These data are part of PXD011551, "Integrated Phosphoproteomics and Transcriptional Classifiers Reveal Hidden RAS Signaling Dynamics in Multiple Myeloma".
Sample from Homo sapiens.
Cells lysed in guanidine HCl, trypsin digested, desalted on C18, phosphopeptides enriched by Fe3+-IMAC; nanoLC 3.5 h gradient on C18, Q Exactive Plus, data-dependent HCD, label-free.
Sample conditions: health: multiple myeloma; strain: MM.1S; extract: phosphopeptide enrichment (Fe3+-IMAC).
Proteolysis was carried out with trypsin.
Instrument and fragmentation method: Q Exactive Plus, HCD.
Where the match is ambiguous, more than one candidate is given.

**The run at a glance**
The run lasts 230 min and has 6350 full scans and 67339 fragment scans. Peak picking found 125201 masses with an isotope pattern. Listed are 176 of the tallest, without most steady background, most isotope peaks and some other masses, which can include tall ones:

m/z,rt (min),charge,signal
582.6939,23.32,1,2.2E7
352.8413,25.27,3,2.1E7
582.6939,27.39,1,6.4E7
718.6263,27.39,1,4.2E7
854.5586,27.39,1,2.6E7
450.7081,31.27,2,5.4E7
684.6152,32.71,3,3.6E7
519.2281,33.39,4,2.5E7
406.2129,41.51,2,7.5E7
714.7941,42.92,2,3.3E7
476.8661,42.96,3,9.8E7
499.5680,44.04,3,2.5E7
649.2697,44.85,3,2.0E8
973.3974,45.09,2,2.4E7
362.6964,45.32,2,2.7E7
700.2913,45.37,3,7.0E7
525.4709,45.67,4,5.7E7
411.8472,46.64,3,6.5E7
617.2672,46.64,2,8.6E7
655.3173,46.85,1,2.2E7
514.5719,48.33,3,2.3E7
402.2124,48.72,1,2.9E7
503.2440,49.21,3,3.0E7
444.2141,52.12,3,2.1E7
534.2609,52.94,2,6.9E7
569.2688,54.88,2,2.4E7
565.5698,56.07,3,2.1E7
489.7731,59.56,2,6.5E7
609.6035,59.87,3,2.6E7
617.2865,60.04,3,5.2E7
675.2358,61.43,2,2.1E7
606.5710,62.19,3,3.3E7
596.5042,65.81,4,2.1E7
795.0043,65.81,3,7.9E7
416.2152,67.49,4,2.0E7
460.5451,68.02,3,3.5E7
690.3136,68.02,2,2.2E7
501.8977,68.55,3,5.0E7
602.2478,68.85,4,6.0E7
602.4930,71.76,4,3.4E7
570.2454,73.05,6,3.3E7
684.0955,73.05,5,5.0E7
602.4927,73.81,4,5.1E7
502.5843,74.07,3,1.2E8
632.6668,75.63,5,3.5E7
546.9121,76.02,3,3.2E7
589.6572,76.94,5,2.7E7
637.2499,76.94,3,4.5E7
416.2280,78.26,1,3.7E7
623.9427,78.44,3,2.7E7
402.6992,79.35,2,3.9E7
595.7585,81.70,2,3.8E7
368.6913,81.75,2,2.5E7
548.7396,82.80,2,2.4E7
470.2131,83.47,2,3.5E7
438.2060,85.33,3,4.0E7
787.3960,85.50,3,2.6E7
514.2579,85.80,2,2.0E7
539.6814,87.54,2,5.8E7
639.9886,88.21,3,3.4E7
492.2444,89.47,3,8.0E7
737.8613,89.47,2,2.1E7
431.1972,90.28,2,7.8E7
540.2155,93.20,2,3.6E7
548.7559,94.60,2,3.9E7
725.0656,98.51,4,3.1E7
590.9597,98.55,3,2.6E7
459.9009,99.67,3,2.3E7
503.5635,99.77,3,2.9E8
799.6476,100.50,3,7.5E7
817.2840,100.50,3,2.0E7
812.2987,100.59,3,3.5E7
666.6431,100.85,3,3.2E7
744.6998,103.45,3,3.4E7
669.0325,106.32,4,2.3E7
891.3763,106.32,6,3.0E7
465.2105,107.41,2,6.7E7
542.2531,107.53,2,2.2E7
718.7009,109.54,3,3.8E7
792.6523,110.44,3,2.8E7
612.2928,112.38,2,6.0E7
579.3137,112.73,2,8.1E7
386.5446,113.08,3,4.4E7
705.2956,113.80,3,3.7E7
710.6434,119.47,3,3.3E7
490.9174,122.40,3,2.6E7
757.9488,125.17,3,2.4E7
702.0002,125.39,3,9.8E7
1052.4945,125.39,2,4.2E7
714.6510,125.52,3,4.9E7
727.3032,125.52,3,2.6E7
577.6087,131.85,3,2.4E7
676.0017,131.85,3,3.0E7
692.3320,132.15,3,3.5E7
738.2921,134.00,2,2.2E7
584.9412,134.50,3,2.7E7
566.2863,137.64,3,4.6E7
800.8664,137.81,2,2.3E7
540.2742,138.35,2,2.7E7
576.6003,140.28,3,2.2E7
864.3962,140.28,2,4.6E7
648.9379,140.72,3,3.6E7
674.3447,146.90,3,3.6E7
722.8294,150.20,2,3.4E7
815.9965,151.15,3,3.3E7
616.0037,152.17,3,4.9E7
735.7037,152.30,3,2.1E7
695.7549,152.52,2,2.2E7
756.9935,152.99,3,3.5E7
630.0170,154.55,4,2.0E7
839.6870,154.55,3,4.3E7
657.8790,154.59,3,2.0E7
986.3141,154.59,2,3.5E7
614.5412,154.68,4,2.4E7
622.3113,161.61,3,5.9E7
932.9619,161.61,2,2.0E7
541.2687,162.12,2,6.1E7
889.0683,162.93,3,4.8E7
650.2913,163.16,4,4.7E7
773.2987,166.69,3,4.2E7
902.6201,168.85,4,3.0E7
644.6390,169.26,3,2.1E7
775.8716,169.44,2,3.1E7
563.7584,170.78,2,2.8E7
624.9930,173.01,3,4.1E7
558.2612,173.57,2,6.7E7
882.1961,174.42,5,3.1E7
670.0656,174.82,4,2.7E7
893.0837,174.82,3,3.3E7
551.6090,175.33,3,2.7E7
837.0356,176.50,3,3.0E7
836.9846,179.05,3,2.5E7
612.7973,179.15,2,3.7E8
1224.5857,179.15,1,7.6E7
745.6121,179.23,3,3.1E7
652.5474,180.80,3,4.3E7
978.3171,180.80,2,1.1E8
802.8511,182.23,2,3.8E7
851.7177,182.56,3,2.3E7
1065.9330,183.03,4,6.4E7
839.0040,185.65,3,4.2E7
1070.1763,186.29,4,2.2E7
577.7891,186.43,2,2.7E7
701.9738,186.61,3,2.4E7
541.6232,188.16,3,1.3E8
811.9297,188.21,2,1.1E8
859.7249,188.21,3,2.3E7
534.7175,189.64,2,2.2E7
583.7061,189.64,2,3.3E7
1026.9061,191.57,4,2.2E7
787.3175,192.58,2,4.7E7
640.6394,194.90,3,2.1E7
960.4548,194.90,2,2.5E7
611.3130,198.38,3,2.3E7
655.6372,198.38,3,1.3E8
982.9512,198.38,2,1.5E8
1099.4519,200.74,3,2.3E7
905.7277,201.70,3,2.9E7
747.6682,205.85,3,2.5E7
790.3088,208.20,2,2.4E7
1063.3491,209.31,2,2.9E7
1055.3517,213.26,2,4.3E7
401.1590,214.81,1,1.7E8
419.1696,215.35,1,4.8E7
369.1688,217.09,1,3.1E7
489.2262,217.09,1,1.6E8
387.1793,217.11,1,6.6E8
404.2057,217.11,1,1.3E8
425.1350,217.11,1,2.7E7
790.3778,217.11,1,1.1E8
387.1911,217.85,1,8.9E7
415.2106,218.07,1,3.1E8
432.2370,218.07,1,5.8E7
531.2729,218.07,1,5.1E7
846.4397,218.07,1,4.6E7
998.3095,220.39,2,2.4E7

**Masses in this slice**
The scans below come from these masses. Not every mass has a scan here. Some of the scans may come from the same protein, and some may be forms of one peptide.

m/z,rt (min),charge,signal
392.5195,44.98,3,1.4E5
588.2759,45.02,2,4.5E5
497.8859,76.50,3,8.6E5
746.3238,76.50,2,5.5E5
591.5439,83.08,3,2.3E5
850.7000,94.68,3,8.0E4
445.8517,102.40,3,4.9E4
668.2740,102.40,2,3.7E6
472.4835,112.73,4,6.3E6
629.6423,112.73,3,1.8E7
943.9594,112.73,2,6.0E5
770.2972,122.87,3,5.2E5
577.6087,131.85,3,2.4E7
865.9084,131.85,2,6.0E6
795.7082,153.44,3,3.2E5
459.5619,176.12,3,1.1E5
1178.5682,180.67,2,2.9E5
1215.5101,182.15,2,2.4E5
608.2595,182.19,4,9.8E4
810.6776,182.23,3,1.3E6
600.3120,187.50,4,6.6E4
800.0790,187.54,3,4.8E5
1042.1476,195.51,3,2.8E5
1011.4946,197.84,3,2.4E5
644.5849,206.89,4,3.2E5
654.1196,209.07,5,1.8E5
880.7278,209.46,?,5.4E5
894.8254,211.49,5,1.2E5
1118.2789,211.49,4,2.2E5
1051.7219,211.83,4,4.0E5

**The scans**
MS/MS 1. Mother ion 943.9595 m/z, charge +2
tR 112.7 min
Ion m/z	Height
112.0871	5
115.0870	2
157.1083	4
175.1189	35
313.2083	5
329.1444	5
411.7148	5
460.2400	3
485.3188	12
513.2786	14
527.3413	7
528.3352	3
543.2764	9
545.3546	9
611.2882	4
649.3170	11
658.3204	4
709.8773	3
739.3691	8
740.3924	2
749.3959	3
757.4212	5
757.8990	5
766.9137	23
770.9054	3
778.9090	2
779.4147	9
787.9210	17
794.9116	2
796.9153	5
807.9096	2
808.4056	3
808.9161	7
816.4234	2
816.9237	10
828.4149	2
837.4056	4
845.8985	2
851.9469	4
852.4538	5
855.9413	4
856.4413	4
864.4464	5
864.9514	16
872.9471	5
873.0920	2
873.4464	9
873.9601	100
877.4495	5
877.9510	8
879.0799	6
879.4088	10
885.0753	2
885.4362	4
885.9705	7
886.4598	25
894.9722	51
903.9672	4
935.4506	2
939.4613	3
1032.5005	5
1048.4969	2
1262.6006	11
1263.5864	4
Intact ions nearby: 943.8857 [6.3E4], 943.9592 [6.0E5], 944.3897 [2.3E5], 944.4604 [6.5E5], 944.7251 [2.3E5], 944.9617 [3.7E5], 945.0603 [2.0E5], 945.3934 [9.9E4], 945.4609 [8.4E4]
Best candidate: VDNLTYRTS(ph)PDTLRR
Certainty: low
Other contenders: VDNLTYRTSPDT(ph)LRR [very low]; VDNLTYRT(ph)SPDTLRR [very low]
Peak labels, taking the likeliest candidate: 175.1189 y1, 545.3546 y4, 757.4212 y6, 329.1444 b3, 543.2764 b5, 157.1083 y1-18, 313.2083 y2-18, 527.3413 y4-18, 787.9210 y13-98(2+), 1032.5005 b9-98, 807.9096 b14-98(2+), 894.9722 precursor-98(2+), 935.4506 precursor-17(2+), 112.0871 Imm-R-17, 808.4056 b14-98(2+) iso1

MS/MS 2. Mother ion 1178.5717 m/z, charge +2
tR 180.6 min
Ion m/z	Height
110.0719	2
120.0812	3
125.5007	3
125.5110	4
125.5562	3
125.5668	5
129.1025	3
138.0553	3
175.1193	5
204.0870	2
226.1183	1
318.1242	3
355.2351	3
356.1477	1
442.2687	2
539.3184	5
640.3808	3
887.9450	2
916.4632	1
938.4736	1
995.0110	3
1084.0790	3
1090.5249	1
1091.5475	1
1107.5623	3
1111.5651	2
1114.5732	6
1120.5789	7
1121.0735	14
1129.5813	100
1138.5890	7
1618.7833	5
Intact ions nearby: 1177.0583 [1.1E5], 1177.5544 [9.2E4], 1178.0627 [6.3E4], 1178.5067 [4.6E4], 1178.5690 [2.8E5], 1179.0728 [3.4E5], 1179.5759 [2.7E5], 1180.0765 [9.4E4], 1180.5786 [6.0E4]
Best candidate: S(ph)ISLTRPGSSSLSSGPNSILC(cam)R
Certainty: low
Other contenders: SIS(ph)LTRPGSSSLSSGPNSILC(cam)R [very low]
Peak labels, taking the likeliest candidate: 175.1193 y1, 916.4632 y8, 1090.5249 y10, 1618.7833 y16, 887.9450 y17(2+), 938.4736 y18(2+), 995.0110 y19(2+), 318.1242 y2-17, 640.3808 b6-98, 1129.5813 precursor-98(2+)

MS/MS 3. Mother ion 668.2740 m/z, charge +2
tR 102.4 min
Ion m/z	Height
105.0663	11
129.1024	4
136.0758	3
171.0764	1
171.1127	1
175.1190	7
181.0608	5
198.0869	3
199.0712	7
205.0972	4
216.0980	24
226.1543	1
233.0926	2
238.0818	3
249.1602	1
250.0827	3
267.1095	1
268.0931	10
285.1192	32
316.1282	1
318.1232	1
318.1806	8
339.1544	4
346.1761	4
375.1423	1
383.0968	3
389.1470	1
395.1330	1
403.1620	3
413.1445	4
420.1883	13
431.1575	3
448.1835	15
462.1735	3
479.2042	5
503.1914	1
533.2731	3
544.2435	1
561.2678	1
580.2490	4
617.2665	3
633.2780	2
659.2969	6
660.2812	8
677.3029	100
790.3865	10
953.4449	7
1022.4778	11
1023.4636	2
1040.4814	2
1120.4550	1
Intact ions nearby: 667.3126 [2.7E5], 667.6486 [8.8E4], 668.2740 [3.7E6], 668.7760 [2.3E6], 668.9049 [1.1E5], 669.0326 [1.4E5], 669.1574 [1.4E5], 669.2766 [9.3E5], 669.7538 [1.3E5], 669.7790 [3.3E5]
Best candidate: SQS(ph)YIPTSGC(cam)R
Certainty: very high
Peak labels: 175.1190 y1, 479.2042 y4, 580.2490 y5, 677.3029 y6, 339.1544 y6(2+), 790.3865 y7, 953.4449 y8, 1120.4550 y9, 216.0980 b2, 383.0968 b3, 318.1232 y2-17, 375.1423 y3-17, 462.1735 y4-17, 659.2969 y6-18, 660.2812 y6-17, 1022.4778 y9-98, 198.0869 b2-18, 199.0712 b2-17, 285.1192 b3-98, 448.1835 b4-98, 561.2678 b5-98, 503.1914 internal PTSGC(cam), 136.0758 Imm-Y

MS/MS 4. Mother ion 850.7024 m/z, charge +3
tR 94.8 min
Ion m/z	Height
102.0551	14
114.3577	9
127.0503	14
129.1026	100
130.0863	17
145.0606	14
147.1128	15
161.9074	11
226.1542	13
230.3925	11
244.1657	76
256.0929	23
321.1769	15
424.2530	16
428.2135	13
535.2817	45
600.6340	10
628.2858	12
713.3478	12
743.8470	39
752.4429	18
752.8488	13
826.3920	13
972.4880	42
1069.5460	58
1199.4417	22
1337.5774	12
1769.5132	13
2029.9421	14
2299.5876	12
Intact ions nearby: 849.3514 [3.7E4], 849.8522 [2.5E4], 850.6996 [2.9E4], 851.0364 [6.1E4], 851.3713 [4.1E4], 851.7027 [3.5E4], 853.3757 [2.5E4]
Best candidate: GS(ph)ETGSETHESDLAPSDKEAPTPK
Certainty: very low
Other contenders: GSETGS(ph)ETHESDLAPSDKEAPTPK [very low]; GSETGSETHES(ph)DLAPSDKEAPTPK [very low]; GSETGSET(ph)HESDLAPSDKEAPTPK [very low]
Peak labels, taking the likeliest candidate: 147.1128 y1, 244.1657 y2, 972.4880 y9, 1069.5460 y10, 535.2817 y10(2+), 129.1026 y1-18, 130.0863 y1-17, 226.1542 y2-18, 424.2530 y4-18, 752.4429 y7-18, 127.0503 b2-98, 256.0929 b3-98, 1199.4417 b12-98, 145.0606 internal GS, 428.2135 internal PSDK, 102.0551 Imm-E

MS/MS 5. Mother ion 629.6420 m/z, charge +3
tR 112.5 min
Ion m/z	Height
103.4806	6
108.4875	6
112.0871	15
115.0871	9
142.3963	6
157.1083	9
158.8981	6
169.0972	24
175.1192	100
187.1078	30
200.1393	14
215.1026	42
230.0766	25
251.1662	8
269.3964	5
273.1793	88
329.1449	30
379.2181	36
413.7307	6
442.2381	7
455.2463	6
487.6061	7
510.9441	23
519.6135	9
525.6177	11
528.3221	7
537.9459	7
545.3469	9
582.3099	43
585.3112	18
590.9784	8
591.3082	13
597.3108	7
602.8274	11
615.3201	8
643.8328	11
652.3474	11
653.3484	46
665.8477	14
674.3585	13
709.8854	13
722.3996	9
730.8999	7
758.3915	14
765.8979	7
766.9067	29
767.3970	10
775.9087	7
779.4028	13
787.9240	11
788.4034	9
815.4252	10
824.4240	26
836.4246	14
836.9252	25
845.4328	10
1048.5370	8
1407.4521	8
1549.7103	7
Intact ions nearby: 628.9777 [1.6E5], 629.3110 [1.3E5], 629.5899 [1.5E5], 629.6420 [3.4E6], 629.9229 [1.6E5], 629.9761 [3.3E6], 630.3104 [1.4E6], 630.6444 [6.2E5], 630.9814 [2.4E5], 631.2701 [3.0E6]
Best candidate: VDNLTYRTS(ph)PDTLRR
Certainty: high
Peak labels: 175.1192 y1, 545.3469 y4, 273.1793 y4(2+), 379.2181 y6(2+), 215.1026 b2, 329.1449 b3, 157.1083 y1-18, 528.3221 y4-17, 413.7307 y7-98(2+), 674.3585 y11-98(2+), 730.8999 y12-98(2+), 787.9240 y13-98(2+), 845.4328 y14-98(2+), 187.1078 a2, 230.0766 internal DN, 112.0871 Imm-R-17

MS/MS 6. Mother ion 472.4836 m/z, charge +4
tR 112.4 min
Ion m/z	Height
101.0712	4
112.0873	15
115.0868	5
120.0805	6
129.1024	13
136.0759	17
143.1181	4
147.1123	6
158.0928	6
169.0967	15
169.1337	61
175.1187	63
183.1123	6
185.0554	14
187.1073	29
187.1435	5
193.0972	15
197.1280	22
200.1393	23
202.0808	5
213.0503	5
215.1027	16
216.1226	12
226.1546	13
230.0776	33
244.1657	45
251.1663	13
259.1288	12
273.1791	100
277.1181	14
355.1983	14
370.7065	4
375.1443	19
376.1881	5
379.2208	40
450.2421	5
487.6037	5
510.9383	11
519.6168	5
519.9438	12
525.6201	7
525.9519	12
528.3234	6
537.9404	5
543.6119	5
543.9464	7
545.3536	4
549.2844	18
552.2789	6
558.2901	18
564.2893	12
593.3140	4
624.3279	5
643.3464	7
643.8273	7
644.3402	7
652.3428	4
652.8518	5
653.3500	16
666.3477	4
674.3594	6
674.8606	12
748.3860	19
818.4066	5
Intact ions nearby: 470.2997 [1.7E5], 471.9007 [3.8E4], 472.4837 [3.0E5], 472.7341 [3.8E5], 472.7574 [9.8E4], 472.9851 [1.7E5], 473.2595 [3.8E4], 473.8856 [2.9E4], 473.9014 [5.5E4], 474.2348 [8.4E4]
The same neutral mass as scan 5, in a different charge state and at about the same time. Recurring here: scan 5's b2, y1, y4, y4(2+) and y6(2+).
Best candidate: VDNLTYRTS(ph)PDTLRR
Certainty: low
Other contenders: VDNLT(ph)YRTSPDTLRR [very low]; VDNLTYRT(ph)SPDTLRR [very low]
Peak labels, taking the likeliest candidate: 175.1187 y1, 545.3536 y4, 273.1791 y4(2+), 379.2208 y6(2+), 215.1027 b2, 158.0928 y1-17, 528.3234 y4-17, 643.3464 y5-17, 370.7065 y6-17(2+), 674.3594 y11-98(2+), 187.1073 a2, 112.0873 Imm-R-17, 136.0759 Imm-Y

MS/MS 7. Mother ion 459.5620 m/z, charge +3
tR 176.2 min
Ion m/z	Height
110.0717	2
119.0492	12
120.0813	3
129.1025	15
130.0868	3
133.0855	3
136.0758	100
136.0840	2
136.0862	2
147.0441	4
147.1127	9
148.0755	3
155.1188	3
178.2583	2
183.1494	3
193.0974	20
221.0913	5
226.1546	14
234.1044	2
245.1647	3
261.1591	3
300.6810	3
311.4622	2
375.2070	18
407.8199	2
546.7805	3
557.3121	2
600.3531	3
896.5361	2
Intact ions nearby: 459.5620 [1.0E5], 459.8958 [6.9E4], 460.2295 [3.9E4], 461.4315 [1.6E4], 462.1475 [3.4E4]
Best candidate: YGYLS(ph)LPKPMK
Certainty: low
Other contenders: YGY(ph)LSLPKPMK [very low]
Peak labels, taking the likeliest candidate: 147.1127 y1, 375.2070 y3, 600.3531 y5, 300.6810 y5(2+), 221.0913 b2, 129.1025 y1-18, 130.0868 y1-17, 193.0974 a2, 226.1546 internal PK, 136.0758 Imm-Y

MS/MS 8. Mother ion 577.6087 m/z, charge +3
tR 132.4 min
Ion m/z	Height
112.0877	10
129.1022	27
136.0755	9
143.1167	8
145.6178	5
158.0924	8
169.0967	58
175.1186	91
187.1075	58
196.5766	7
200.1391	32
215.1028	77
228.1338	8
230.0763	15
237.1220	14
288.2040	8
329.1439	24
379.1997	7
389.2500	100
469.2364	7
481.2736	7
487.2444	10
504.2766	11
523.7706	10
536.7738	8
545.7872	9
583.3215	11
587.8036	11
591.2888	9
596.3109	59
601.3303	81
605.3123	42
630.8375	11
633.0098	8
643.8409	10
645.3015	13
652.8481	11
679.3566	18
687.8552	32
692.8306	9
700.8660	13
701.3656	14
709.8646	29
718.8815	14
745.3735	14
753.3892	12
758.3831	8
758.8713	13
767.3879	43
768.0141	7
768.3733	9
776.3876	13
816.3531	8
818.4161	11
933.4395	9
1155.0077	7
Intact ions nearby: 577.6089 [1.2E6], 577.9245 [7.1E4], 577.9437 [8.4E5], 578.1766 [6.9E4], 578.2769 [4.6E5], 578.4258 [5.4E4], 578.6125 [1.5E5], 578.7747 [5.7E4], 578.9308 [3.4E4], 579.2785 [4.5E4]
Compared with scan 5, the neutral mass is about 156.10 Da lighter. The peaks in common include scan 5's b2, b3 and y1. Shifted by that mass: scan 5's y4 to 389.2500 (y3 here).
Best candidate: VDNLTYRTS(ph)PDTLR
Certainty: high
Other contenders: VDNLTYRT(ph)SPDTLR [very low]
Peak labels, taking the likeliest candidate: 175.1186 y1, 288.2040 y2, 389.2500 y3, 504.2766 y4, 601.3303 y5, 645.3015 y10(2+), 215.1028 b2, 329.1439 b3, 158.0924 y1-17, 487.2444 y4-17, 583.3215 y5-18, 545.7872 y9-98(2+), 596.3109 y10-98(2+), 652.8481 y11-98(2+), 692.8306 y11-18(2+), 709.8646 y12-98(2+), 767.3879 y13-98(2+), 187.1075 a2, 200.1391 internal NL-28, 228.1338 internal NL, 230.0763 internal DN, 112.0877 Imm-R-17, 136.0755 Imm-Y

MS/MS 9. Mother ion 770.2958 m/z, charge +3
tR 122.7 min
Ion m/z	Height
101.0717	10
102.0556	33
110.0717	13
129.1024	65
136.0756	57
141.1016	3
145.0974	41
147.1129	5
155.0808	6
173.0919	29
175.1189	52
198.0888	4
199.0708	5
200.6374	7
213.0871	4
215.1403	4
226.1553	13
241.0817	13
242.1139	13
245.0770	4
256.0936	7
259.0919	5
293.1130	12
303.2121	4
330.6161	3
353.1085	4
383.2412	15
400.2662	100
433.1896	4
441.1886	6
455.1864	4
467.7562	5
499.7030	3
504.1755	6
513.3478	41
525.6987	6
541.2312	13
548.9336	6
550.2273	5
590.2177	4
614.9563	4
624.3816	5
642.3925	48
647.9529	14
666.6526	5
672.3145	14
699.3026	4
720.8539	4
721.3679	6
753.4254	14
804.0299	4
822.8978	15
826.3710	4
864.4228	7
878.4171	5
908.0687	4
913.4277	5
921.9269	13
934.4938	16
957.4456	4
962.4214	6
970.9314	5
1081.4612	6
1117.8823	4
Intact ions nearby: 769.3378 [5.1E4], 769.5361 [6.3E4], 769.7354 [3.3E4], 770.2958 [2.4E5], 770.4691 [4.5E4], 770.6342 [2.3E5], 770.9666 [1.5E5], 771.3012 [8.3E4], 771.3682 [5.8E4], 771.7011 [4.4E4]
Best candidate: TAS(ph)ETRS(ph)EGS(ph)EYEEIPKR
Certainty: low
Other contenders: TAS(ph)ET(ph)RS(ph)EGSEYEEIPKR [very low]; TAS(ph)ET(ph)RSEGS(ph)EYEEIPKR [very low]; TASET(ph)RS(ph)EGS(ph)EYEEIPKR [very low]
Peak labels, taking the likeliest candidate: 175.1189 y1, 303.2121 y2, 400.2662 y3, 200.6374 y3(2+), 513.3478 y4, 642.3925 y5, 934.4938 y7, 467.7562 y7(2+), 173.0919 b2, 383.2412 y3-17, 624.3816 y5-18, 753.4254 y6-18, 155.0808 b2-18, 242.1139 b3-98, 145.0974 a2, 226.1553 internal PK, 241.0817 internal EE-18, 259.0919 internal EE, 293.1130 internal EY, 102.0556 Imm-E, 136.0756 Imm-Y

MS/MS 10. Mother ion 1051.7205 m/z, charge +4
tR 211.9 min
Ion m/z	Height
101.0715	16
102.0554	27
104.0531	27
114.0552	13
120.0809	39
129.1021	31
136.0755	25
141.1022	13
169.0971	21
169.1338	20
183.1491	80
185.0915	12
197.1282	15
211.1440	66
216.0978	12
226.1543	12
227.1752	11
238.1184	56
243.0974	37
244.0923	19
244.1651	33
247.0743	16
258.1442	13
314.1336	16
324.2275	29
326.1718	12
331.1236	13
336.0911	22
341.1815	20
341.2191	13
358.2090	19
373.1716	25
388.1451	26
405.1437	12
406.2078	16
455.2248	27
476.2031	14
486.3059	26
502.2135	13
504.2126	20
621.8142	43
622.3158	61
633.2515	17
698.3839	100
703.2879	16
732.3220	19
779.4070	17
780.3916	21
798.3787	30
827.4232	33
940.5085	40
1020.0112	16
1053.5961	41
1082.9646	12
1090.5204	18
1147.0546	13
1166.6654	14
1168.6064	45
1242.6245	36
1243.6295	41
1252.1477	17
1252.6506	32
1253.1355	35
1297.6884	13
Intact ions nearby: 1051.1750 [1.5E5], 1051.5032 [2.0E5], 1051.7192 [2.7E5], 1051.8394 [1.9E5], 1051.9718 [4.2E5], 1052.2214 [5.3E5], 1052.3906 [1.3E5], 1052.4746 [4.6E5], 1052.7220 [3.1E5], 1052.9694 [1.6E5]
Best candidate: MDTGVEVSDIGSQDAPIILS(ph)DS(ph)EEEEMIILEPDKNPK
Certainty: low
Other contenders: MDTGVEVSDIGS(ph)QDAPIILS(ph)DSEEEEMIILEPDKNPK [very low]; MDTGVEVS(ph)DIGSQDAPIILS(ph)DSEEEEMIILEPDKNPK [very low]; MDTGVEVSDIGS(ph)QDAPIILSDS(ph)EEEEMIILEPDKNPK [very low]
Peak labels, taking the likeliest candidate: 244.1651 y2, 358.2090 y3, 486.3059 y4, 698.3839 y6, 827.4232 y7, 940.5085 y8, 1053.5961 y9, 1166.6654 y10, 247.0743 b2, 405.1437 b4, 504.2126 b5, 633.2515 b6, 732.3220 b7, 129.1021 y1-18, 226.1543 y2-18, 341.1815 y3-17, 1082.9646 y18-98(2+), 258.1442 internal TGV, 324.2275 internal PII, 331.1236 internal SQD, 373.1716 internal DTGV, 388.1451 internal GSQD, 455.2248 internal PDKN, 101.0715 Imm-Q, 102.0554 Imm-E, 104.0531 Imm-M

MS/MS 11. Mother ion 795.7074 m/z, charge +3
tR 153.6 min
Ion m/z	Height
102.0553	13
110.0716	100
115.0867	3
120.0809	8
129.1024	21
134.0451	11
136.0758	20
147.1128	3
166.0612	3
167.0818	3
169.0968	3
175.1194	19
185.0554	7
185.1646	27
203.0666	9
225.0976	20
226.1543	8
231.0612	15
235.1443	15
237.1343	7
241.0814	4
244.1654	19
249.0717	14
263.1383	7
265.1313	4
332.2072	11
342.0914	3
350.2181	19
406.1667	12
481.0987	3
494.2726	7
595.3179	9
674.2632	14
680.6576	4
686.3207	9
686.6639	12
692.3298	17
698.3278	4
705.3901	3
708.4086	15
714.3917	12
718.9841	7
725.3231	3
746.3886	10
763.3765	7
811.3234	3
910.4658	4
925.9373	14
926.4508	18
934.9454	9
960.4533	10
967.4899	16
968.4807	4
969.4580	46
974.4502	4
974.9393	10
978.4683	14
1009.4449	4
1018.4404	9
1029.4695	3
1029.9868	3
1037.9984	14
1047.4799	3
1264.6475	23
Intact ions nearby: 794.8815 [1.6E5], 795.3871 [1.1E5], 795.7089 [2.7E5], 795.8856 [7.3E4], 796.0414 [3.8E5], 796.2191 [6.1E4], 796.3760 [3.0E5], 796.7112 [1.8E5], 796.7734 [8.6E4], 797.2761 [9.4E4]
Best candidate: LVHSGSGC(cam)RS(ph)PSLGSDLTFATR
Certainty: low
Other contenders: LVHSGSGC(cam)RSPS(ph)LGSDLTFATR [very low]; LVHSGS(ph)GC(cam)RSPSLGSDLTFATR [very low]
Peak labels, taking the likeliest candidate: 175.1194 y1, 595.3179 y5, 708.4086 y6, 910.4658 y8, 967.4899 y9, 1264.6475 y12, 974.9393 y18(2+), 1018.4404 y19(2+), 350.2181 b3, 494.2726 b5, 925.9373 y18-98(2+), 969.4580 y19-98(2+), 1009.4449 y19-18(2+), 1037.9984 y20-98(2+), 332.2072 b3-18, 185.1646 a2, 185.0554 internal SD-18, 203.0666 internal SD, 225.0976 internal HS, 237.1343 internal VH, 110.0716 Imm-H, 120.0809 Imm-F

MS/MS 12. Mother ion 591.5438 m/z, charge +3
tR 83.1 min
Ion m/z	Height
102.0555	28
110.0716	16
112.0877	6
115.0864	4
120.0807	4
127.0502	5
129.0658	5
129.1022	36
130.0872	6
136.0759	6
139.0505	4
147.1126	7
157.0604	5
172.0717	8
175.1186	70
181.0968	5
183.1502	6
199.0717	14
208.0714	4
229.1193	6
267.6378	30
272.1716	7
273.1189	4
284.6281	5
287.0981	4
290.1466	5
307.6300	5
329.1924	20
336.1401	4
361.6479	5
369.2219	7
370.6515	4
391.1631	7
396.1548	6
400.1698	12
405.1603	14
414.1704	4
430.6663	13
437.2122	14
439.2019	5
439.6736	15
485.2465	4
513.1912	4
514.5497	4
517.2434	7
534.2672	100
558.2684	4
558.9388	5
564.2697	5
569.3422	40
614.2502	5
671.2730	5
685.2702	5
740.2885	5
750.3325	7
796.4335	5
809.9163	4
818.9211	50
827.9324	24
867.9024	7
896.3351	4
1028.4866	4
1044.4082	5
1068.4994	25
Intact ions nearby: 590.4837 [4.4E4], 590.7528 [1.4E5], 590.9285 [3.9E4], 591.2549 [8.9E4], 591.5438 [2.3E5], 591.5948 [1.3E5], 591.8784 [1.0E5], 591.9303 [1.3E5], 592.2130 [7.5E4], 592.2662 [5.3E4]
Best candidate: ERSDS(ph)GGSS(ph)SEPFDR
Certainty: very low
Other contenders: ERSDS(ph)GGS(ph)SSEPFDR [very low]; ERS(ph)DSGGSS(ph)SEPFDR [very low]; ERS(ph)DSGGS(ph)SSEPFDR [very low]
Peak labels, taking the likeliest candidate: 175.1186 y1, 290.1466 y2, 437.2122 y3, 534.2672 y4, 267.6378 y4(2+), 750.3325 y6, 273.1189 y2-17, 517.2434 y4-17, 614.2502 b6-98, 307.6300 b6-98(2+), 671.2730 b7-98, 336.1401 b7-98(2+), 102.0555 a1, 112.0877 Imm-R-17, 120.0807 Imm-F

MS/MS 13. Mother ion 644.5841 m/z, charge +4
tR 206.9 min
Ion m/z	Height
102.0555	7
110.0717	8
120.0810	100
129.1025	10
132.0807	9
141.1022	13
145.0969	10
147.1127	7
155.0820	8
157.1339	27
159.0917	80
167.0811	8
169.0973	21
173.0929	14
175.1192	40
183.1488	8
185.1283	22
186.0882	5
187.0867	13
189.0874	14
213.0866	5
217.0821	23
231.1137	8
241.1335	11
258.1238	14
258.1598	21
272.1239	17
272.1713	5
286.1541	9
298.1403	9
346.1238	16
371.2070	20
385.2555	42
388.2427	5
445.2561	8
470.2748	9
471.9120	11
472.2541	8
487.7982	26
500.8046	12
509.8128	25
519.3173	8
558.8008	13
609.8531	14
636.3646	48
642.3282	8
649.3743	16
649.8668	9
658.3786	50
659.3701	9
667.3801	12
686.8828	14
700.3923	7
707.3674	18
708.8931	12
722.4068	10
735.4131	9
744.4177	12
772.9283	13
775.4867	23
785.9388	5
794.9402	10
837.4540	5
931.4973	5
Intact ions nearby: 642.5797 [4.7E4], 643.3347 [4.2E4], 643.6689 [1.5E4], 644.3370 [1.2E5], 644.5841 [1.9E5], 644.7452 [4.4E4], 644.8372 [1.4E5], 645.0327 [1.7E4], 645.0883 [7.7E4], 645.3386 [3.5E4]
Best candidate: LAWVGDVFTATPAEPRPLTS(ph)PLR picked at isotope +1
Certainty: moderate
Other contenders: LAWVGDVFTATPAEPRPLT(ph)SPLR picked at isotope +1 [very low]
Peak labels, taking the likeliest candidate: 175.1192 y1, 385.2555 y3, 558.8008 y9(2+), 707.3674 y12(2+), 471.9120 y12(3+), 185.1283 b2, 371.2070 b3, 470.2748 b4, 642.3282 b6, 509.8128 y9-98(2+), 609.8531 y11-98(2+), 658.3786 y12-98(2+), 708.8931 y13-98(2+), 744.4177 y14-98(2+), 794.9402 y15-98(2+), 157.1339 a2, 141.1022 internal PA-28, 145.0969 internal TA-28, 155.0820 internal TA-18, 169.0973 internal PA, 173.0929 internal TA, 258.1238 internal AW, 258.1598 internal WV-28, 272.1239 internal VGD, 286.1541 internal WV, 298.1403 internal PAE, 102.0555 Imm-E, 120.0810 Imm-F, 159.0917 Imm-W

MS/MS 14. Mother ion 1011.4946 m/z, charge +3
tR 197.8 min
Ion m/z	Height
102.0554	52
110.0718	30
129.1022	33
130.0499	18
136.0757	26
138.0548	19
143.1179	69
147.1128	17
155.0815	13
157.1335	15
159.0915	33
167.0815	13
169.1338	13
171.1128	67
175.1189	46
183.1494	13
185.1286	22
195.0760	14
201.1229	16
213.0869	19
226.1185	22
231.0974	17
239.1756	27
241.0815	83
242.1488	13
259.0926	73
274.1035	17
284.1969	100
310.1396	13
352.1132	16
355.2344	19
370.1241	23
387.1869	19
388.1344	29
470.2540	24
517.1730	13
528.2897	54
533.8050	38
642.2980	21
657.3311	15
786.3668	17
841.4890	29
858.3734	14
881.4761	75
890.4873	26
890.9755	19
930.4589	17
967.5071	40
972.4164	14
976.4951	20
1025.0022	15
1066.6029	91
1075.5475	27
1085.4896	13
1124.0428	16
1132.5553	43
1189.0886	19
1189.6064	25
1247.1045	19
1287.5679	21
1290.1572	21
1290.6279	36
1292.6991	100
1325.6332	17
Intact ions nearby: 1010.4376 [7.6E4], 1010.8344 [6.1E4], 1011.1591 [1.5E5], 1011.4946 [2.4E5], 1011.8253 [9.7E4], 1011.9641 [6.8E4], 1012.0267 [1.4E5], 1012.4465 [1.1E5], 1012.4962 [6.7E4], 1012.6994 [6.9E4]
Best candidate: GLLASDLNTDGDMRVT(ph)PEPGAGPTQGLLR picked at isotope +1
Certainty: very high
Peak labels: 175.1189 y1, 841.4890 y8, 1066.6029 y11, 533.8050 y11(2+), 1292.6991 y13, 930.4589 y17(2+), 171.1128 b2, 284.1969 b3, 355.2344 b4, 881.4761 y17-98(2+), 967.5071 y19-98(2+), 1075.5475 y21-98(2+), 1132.5553 y22-98(2+), 1189.0886 y23-98(2+), 1124.0428 b23-98(2+), 143.1179 a2, 155.0815 internal PG, 157.1335 internal LA-28, 185.1286 internal LA, 226.1185 internal PGA, 274.1035 internal ASD, 387.1869 internal LASD, 102.0554 Imm-E

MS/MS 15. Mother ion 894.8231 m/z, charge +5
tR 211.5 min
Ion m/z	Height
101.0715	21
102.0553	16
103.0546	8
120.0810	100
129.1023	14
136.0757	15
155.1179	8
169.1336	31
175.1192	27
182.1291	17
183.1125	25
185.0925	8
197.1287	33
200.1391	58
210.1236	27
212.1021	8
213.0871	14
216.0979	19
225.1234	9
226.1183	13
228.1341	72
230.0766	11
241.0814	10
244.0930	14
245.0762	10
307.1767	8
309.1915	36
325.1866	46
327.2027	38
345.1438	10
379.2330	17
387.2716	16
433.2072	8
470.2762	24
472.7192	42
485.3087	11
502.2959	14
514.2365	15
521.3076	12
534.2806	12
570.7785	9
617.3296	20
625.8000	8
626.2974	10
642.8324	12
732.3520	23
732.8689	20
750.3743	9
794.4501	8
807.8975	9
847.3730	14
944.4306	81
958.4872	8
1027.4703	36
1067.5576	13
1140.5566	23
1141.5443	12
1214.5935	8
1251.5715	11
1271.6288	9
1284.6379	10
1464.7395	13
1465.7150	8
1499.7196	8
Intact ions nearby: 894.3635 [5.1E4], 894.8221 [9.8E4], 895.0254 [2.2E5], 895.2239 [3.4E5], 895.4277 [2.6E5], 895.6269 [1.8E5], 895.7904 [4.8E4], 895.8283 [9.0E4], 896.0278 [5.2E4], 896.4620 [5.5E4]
Best candidate: QVVPPFKPNISGEFGLDNFDSQFTNEPVQLT(ph)PDDDDIVR
Certainty: high
Peak labels: 175.1192 y1, 387.2716 y3, 502.2959 y4, 617.3296 y5, 732.3520 y6, 847.3730 y7, 944.4306 y8, 472.7192 y8(2+), 228.1341 b2, 327.2027 b3, 521.3076 b5, 514.2365 y9-98(2+), 1140.5566 y10-98, 570.7785 y10-98(2+), 1464.7395 y13-98, 732.8689 y13-98(2+), 210.1236 b2-18, 309.1915 b3-18, 101.0715 a1, 200.1391 a2, 169.1336 internal VP-28, 185.0925 internal PD-28, 197.1287 internal VP, 212.1021 internal PN, 213.0871 internal PD, 216.0979 internal SQ, 230.0766 internal DN, 244.0930 internal NE, 325.1866 internal PNI, 433.2072 internal FGLD, 470.2762 internal PPFK, 102.0553 Imm-E, 120.0810 Imm-F

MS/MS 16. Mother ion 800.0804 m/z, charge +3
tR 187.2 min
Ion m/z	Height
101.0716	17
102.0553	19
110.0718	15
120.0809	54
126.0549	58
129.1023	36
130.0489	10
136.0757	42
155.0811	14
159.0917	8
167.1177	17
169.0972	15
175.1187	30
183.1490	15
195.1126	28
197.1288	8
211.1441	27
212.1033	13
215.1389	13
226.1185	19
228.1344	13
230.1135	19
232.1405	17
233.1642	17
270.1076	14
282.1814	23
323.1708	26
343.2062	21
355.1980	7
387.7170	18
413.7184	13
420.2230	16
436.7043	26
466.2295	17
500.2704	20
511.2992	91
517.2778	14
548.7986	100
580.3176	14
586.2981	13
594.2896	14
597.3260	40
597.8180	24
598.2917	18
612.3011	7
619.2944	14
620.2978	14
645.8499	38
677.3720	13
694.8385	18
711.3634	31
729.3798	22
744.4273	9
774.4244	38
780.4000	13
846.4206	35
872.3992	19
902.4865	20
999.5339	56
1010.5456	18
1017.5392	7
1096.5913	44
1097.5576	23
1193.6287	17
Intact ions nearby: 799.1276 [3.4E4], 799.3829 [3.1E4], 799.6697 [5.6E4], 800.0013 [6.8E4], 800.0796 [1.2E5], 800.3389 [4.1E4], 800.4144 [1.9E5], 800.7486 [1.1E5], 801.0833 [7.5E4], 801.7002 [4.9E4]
Best candidate: EGTLTQVPLAPPPPGAPPS(ph)PAPAR
Certainty: very high
Peak labels: 175.1187 y1, 343.2062 y3, 511.2992 y5, 872.3992 y8, 436.7043 y8(2+), 694.8385 y14(2+), 729.3798 b7, 1010.5456 b10, 580.3176 y6-98, 677.3720 y7-98, 774.4244 y8-98, 387.7170 y8-98(2+), 902.4865 y10-98, 500.2704 y11-98(2+), 1096.5913 y12-98, 548.7986 y12-98(2+), 1193.6287 y13-98, 597.3260 y13-98(2+), 645.8499 y14-98(2+), 1097.5576 y22-18(2+), 270.1076 b3-18, 612.3011 b6-18, 711.3634 b7-18, 102.0553 a1, 155.0811 internal PG, 167.1177 internal PP-28, 169.0972 internal AP, 183.1490 internal PL-28, 195.1126 internal PP, 197.1288 internal VP, 211.1441 internal PL, 212.1033 internal TQ-18, 215.1389 internal TL, 226.1185 internal PGA, 228.1344 internal QV, 230.1135 internal TQ, 282.1814 internal PLA, 323.1708 internal PPGA, 420.2230 internal PPPGA, 517.2778 internal PPPPGA, 101.0716 Imm-Q

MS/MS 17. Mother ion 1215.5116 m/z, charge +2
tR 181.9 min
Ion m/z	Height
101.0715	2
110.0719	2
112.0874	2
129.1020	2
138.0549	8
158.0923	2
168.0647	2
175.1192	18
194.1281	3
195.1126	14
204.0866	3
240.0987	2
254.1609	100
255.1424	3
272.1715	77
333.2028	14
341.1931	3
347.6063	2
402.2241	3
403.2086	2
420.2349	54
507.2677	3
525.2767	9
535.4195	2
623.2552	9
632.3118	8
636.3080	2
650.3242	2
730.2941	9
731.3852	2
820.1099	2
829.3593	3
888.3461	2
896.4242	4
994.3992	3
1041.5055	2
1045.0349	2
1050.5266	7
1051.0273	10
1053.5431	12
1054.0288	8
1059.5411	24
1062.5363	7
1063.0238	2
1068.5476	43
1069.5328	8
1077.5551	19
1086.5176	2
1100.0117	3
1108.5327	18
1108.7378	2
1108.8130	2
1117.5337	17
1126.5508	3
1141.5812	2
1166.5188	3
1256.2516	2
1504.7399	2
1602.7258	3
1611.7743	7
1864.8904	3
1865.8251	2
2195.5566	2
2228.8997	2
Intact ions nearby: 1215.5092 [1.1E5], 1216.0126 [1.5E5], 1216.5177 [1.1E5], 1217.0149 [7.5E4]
Best candidate: RPPS(ph)PDVIVLS(ph)DNEQPSS(ph)PR
Certainty: high
Peak labels: 175.1192 y1, 272.1715 y2, 623.2552 y5, 994.3992 y8, 254.1609 b2, 730.2941 b6, 829.3593 b7, 1041.5055 b9, 158.0923 y1-17, 255.1424 y2-17, 341.1931 y3-98, 525.2767 y5-98, 896.4242 y8-98, 333.2028 b3-18, 420.2349 b4-98, 632.3118 b6-98, 731.3852 b7-98, 1166.5188 precursor-98(2+), 195.1126 internal PP, 101.0715 Imm-Q, 112.0874 Imm-R-17

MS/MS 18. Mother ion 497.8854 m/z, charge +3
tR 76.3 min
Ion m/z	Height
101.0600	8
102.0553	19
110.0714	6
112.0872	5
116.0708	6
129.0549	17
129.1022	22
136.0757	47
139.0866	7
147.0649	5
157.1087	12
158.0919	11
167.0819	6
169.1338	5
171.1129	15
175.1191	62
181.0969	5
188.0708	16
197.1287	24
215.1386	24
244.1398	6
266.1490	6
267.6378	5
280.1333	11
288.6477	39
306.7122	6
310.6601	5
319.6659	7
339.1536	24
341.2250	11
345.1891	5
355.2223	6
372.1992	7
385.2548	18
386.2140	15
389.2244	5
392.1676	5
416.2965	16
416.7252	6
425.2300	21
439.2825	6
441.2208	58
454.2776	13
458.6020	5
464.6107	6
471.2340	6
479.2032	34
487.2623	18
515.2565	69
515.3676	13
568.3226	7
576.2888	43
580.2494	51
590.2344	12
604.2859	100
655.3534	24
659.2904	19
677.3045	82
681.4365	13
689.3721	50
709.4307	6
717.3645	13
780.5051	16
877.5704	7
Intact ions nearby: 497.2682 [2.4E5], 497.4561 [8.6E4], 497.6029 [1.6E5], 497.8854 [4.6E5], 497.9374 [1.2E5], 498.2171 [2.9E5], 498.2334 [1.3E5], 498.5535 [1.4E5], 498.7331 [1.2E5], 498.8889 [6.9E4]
Relative to scan 3, this peptide measures about 156.10 Da heavier. The peaks in common include that scan's y1, y4, y5, y6 and y6(2+). Shifted by that mass: scan 3's b2 to 372.1992 (b3 here).
Best candidate: RSQS(ph)YIPTSGC(cam)R
Certainty: very high
Peak labels: 175.1191 y1, 392.1676 y3, 479.2032 y4, 580.2494 y5, 677.3045 y6, 339.1536 y6(2+), 244.1398 b2, 372.1992 b3, 157.1087 y1-18, 158.0919 y1-17, 659.2904 y6-18, 441.2208 b4-98, 604.2859 b5-98, 717.3645 b6-98, 112.0872 Imm-R-17, 136.0757 Imm-Y

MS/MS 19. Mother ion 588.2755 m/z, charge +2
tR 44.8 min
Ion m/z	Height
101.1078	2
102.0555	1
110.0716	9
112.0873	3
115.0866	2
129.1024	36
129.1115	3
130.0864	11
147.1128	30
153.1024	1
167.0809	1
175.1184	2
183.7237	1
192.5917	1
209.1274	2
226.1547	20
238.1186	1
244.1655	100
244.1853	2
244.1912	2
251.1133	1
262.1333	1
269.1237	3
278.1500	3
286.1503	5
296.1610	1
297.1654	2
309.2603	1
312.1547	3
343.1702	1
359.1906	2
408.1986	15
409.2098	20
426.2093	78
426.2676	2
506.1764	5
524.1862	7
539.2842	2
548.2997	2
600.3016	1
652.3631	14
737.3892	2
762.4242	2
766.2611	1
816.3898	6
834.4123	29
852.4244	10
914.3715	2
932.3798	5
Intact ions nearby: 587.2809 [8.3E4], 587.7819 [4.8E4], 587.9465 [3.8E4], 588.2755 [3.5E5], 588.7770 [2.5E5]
Best candidate: ERGT(ph)PPVDPK
Certainty: very high
Peak labels: 147.1128 y1, 244.1655 y2, 359.1906 y3, 652.3631 y6, 286.1503 b2, 343.1702 b3, 524.1862 b4, 932.3798 b8, 129.1024 y1-18, 130.0864 y1-17, 226.1547 y2-18, 269.1237 b2-17, 426.2093 b4-98, 506.1764 b4-18, 262.1333 b5-98(2+), 834.4123 b8-98, 914.3715 b8-18, 102.0555 a1, 539.2842 precursor-98(2+), 312.1547 internal PVD, 409.2098 internal PPVD, 101.1078 Imm-K, 112.0873 Imm-R-17, 129.1115 Imm-R

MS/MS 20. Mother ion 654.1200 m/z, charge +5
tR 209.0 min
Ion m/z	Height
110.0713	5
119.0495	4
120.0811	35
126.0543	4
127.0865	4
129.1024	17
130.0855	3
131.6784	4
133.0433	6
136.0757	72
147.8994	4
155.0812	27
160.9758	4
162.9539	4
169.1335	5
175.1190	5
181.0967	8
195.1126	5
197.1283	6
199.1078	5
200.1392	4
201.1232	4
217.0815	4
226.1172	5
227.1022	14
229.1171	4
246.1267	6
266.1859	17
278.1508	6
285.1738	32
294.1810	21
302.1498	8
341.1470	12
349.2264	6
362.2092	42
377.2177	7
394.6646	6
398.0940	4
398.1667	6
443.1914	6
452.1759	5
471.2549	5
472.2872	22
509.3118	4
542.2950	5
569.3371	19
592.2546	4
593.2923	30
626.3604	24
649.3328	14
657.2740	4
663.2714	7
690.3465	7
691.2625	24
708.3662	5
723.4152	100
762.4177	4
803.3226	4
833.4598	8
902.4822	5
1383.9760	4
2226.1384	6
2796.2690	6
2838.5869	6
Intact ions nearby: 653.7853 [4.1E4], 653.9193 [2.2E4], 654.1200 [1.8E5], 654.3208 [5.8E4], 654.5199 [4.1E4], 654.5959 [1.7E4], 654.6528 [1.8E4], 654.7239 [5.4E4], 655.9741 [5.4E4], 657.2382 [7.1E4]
Best candidate: SET(ph)PPVPPPPPYLASYPGFPENGAPGPPISR picked at isotope +1
Certainty: moderate
Other contenders: SET(ph)PPVPPPPPYLASYPGFPEN(deam)GAPGPPISR [very low]
Peak labels, taking the likeliest candidate: 175.1190 y1, 472.2872 y4, 569.3371 y5, 285.1738 y5(2+), 626.3604 y6, 723.4152 y7, 362.2092 y7(2+), 217.0815 b2, 398.0940 b3, 691.2625 b6, 833.4598 y9-18, 593.2923 b6-98, 690.3465 b7-98, 663.2714 a6, 127.0865 internal PG-28, 155.0812 internal PG, 169.1335 internal PV-28, 195.1126 internal PP, 197.1283 internal PV, 199.1078 internal PE-28, 201.1232 internal IS, 226.1172 internal GAP, 227.1022 internal PE, 294.1810 internal PPV, 302.1498 internal PGF, 341.1470 internal PEN, 398.1667 internal PENG, 542.2950 internal PPYLA, 649.3328 internal PPPPPY, 120.0811 Imm-F, 136.0757 Imm-Y

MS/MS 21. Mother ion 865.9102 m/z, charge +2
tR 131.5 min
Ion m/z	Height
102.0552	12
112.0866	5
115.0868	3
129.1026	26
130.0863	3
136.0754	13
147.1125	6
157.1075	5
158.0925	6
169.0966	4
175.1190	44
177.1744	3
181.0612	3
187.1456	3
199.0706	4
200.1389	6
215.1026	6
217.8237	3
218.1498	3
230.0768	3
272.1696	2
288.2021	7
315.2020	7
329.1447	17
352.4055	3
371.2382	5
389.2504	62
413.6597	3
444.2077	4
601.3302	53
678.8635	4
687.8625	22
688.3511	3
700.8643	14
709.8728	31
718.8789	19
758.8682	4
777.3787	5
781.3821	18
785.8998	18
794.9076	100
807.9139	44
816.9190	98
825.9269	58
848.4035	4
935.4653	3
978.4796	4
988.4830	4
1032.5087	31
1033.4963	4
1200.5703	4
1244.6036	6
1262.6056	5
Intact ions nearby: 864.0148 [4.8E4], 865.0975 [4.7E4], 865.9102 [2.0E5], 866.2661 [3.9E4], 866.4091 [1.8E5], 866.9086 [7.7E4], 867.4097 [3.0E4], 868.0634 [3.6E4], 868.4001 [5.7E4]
Same neutral mass as scan 8, at another charge. The peaks in common include scan 8's b2, b3, y1, y2, y3 and y5.
Best candidate: VDNLTYRTS(ph)PDTLR
Certainty: moderate
Other contenders: VDNLT(ph)YRTSPDTLR [very low]; VDNLTYRT(ph)SPDTLR [very low]
Peak labels, taking the likeliest candidate: 175.1190 y1, 288.2021 y2, 389.2504 y3, 601.3302 y5, 758.8682 y12(2+), 215.1026 b2, 329.1447 b3, 157.1075 y1-18, 158.0925 y1-17, 371.2382 y3-18, 709.8728 y12-98(2+), 1032.5087 b9-98, 816.9190 precursor-98(2+), 230.0768 internal DN, 444.2077 internal DNLT, 112.0866 Imm-R-17, 136.0754 Imm-Y

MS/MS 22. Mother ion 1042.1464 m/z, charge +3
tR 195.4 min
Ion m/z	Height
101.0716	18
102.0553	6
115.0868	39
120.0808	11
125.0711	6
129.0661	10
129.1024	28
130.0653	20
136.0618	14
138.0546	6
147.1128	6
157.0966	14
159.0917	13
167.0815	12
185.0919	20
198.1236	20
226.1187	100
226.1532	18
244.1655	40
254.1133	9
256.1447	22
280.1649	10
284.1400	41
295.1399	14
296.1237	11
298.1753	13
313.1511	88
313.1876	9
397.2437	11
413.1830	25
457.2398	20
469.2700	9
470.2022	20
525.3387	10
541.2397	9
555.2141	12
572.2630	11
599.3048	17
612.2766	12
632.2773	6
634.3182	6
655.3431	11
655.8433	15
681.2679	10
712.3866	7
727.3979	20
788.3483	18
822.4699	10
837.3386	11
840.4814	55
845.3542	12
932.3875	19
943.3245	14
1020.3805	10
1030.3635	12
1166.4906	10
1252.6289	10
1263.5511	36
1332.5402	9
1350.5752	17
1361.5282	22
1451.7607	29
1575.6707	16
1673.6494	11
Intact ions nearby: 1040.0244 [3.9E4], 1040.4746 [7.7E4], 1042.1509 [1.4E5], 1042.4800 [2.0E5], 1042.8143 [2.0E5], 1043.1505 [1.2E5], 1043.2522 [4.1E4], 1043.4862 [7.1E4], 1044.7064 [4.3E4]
Best candidate: KPSLVSDLPWEGAAPQSPSFSGSEDSGS(ph)PK
Certainty: moderate
Other contenders: KPSLVSDLPWEGAAPQSPSFSGSEDS(ph)GSPK [very low]
Peak labels, taking the likeliest candidate: 147.1128 y1, 244.1655 y2, 555.2141 y5, 943.3245 y9, 1030.3635 y10, 1361.5282 y13, 681.2679 y13(2+), 1673.6494 y16, 837.3386 y16(2+), 226.1532 b2, 313.1876 b3, 157.0966 b3(2+), 525.3387 b5, 727.3979 b7, 840.4814 b8, 469.2700 b9(2+), 655.3431 b12(2+), 1451.7607 b14, 129.1024 y1-18, 457.2398 y5-98, 572.2630 y6-98, 788.3483 y8-98, 845.3542 y9-98, 932.3875 y10-98, 1166.4906 y12-98, 1263.5511 y13-98, 632.2773 y13-98(2+), 1350.5752 y14-98, 1575.6707 y16-98, 298.1753 b6-17(2+), 822.4699 b8-18, 129.0661 internal GA, 167.0815 internal PS-18, 185.0919 internal PS, 198.1236 internal PQ-28, 226.1187 internal PQ, 256.1447 internal PW-28, 284.1400 internal PW, 295.1399 internal PQS-18, 313.1511 internal PQS, 397.2437 internal PSLV, 413.1830 internal PWE, 470.2022 internal PWEG, 541.2397 internal PWEGA, 599.3048 internal PSLVSD, 612.2766 internal PWEGAA, 101.0716 Imm-Q, 102.0553 Imm-E, 120.0808 Imm-F, 159.0917 Imm-W, 655.8433 b12(2+) iso1

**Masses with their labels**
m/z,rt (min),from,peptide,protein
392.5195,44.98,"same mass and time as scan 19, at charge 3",ERGT(ph)PPVDPK,PRRC2A
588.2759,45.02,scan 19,ERGT(ph)PPVDPK,PRRC2A
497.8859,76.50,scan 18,RSQS(ph)YIPTSGC(cam)R,PLEKHA2
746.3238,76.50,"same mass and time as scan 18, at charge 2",RSQS(ph)YIPTSGC(cam)R,PLEKHA2
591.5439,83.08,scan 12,ERSDS(ph)GGSS(ph)SEPFDR (site uncertain),PRRC2A
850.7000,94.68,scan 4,GS(ph)ETGSETHESDLAPSDKEAPTPK (only a guess),"PRRC2A, if the peptide is right"
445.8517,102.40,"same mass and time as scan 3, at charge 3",SQS(ph)YIPTSGC(cam)R,PLEKHA2
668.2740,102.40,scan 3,SQS(ph)YIPTSGC(cam)R,PLEKHA2
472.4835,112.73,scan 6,VDNLTYRTS(ph)PDTLRR (site uncertain),SRSF2
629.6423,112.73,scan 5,VDNLTYRTS(ph)PDTLRR,SRSF2
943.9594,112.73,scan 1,VDNLTYRTS(ph)PDTLRR (site uncertain),SRSF2
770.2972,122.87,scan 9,TAS(ph)ETRS(ph)EGS(ph)EYEEIPKR (site uncertain),PRRC2A
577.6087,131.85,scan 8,VDNLTYRTS(ph)PDTLR (site uncertain),SRSF2
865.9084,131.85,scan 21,VDNLTYRTS(ph)PDTLR (site uncertain),SRSF2
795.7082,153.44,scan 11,LVHSGSGC(cam)RS(ph)PSLGSDLTFATR (site uncertain),SNTB2
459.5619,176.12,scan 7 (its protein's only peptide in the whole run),YGYLS(ph)LPKPMK (site uncertain),CTNNAL1 (rests on one peptide)
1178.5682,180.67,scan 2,S(ph)ISLTRPGSSSLSSGPNSILC(cam)R (site uncertain),PLEKHA2
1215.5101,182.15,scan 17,RPPS(ph)PDVIVLS(ph)DNEQPSS(ph)PR,GATAD2A
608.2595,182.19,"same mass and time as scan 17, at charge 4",RPPS(ph)PDVIVLS(ph)DNEQPSS(ph)PR,GATAD2A
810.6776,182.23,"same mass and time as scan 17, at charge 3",RPPS(ph)PDVIVLS(ph)DNEQPSS(ph)PR,GATAD2A
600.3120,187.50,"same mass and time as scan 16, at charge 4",EGTLTQVPLAPPPPGAPPS(ph)PAPAR,PRRC2A
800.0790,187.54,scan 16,EGTLTQVPLAPPPPGAPPS(ph)PAPAR,PRRC2A
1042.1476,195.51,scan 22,KPSLVSDLPWEGAAPQSPSFSGSEDSGS(ph)PK (site uncertain),SNTB2
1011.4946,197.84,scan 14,GLLASDLNTDGDMRVT(ph)PEPGAGPTQGLLR picked at isotope +1,GATAD2A
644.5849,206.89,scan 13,LAWVGDVFTATPAEPRPLTS(ph)PLR picked at isotope +1 (uncertain),"PRRC2A, if the peptide is right"
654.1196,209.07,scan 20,SET(ph)PPVPPPPPYLASYPGFPENGAPGPPISR picked at isotope +1 (uncertain),PRRC2A
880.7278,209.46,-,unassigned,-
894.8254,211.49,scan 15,QVVPPFKPNISGEFGLDNFDSQFTNEPVQLT(ph)PDDDDIVR,PRKCI
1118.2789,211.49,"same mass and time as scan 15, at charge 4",QVVPPFKPNISGEFGLDNFDSQFTNEPVQLT(ph)PDDDDIVR,PRKCI
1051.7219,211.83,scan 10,MDTGVEVSDIGSQDAPIILS(ph)DS(ph)EEEEMIILEPDKNPK (uncertain),"EXOSC9, if the peptide is right"

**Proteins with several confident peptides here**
- Scans 1, 5, 6, 8 and 21: 2 peptides of Serine/arginine-rich splicing factor 2 (SRSF2, Q01130). These scans cover residues 18-32 of its 221 residues.
- Scans 2, 3 and 18: 3 peptides of Pleckstrin homology domain-containing family A member 2 (PLEKHA2, Q9HB19). These scans cover residues 181-192 and 312-333 of its 425 residues.
- Scans 9, 12, 16, 19 and 20: 5 peptides of Protein PRRC2A (PRRC2A, P48634). These scans cover residues 757-771, 779-788, 823-853, 1083-1100 and 1129-1152 of its 2157 residues. Scans 4 and 13 may belong here too.
- Scans 11 and 22: 2 peptides of Beta-2-syntrophin (SNTB2, Q13425). These scans cover residues 206-235 and 384-405 of its 540 residues.
- Scans 14 and 17: 2 peptides of Transcriptional repressor p66-alpha (GATAD2A, Q86YP4). These scans cover residues 34-62 and 97-116 of its 633 residues.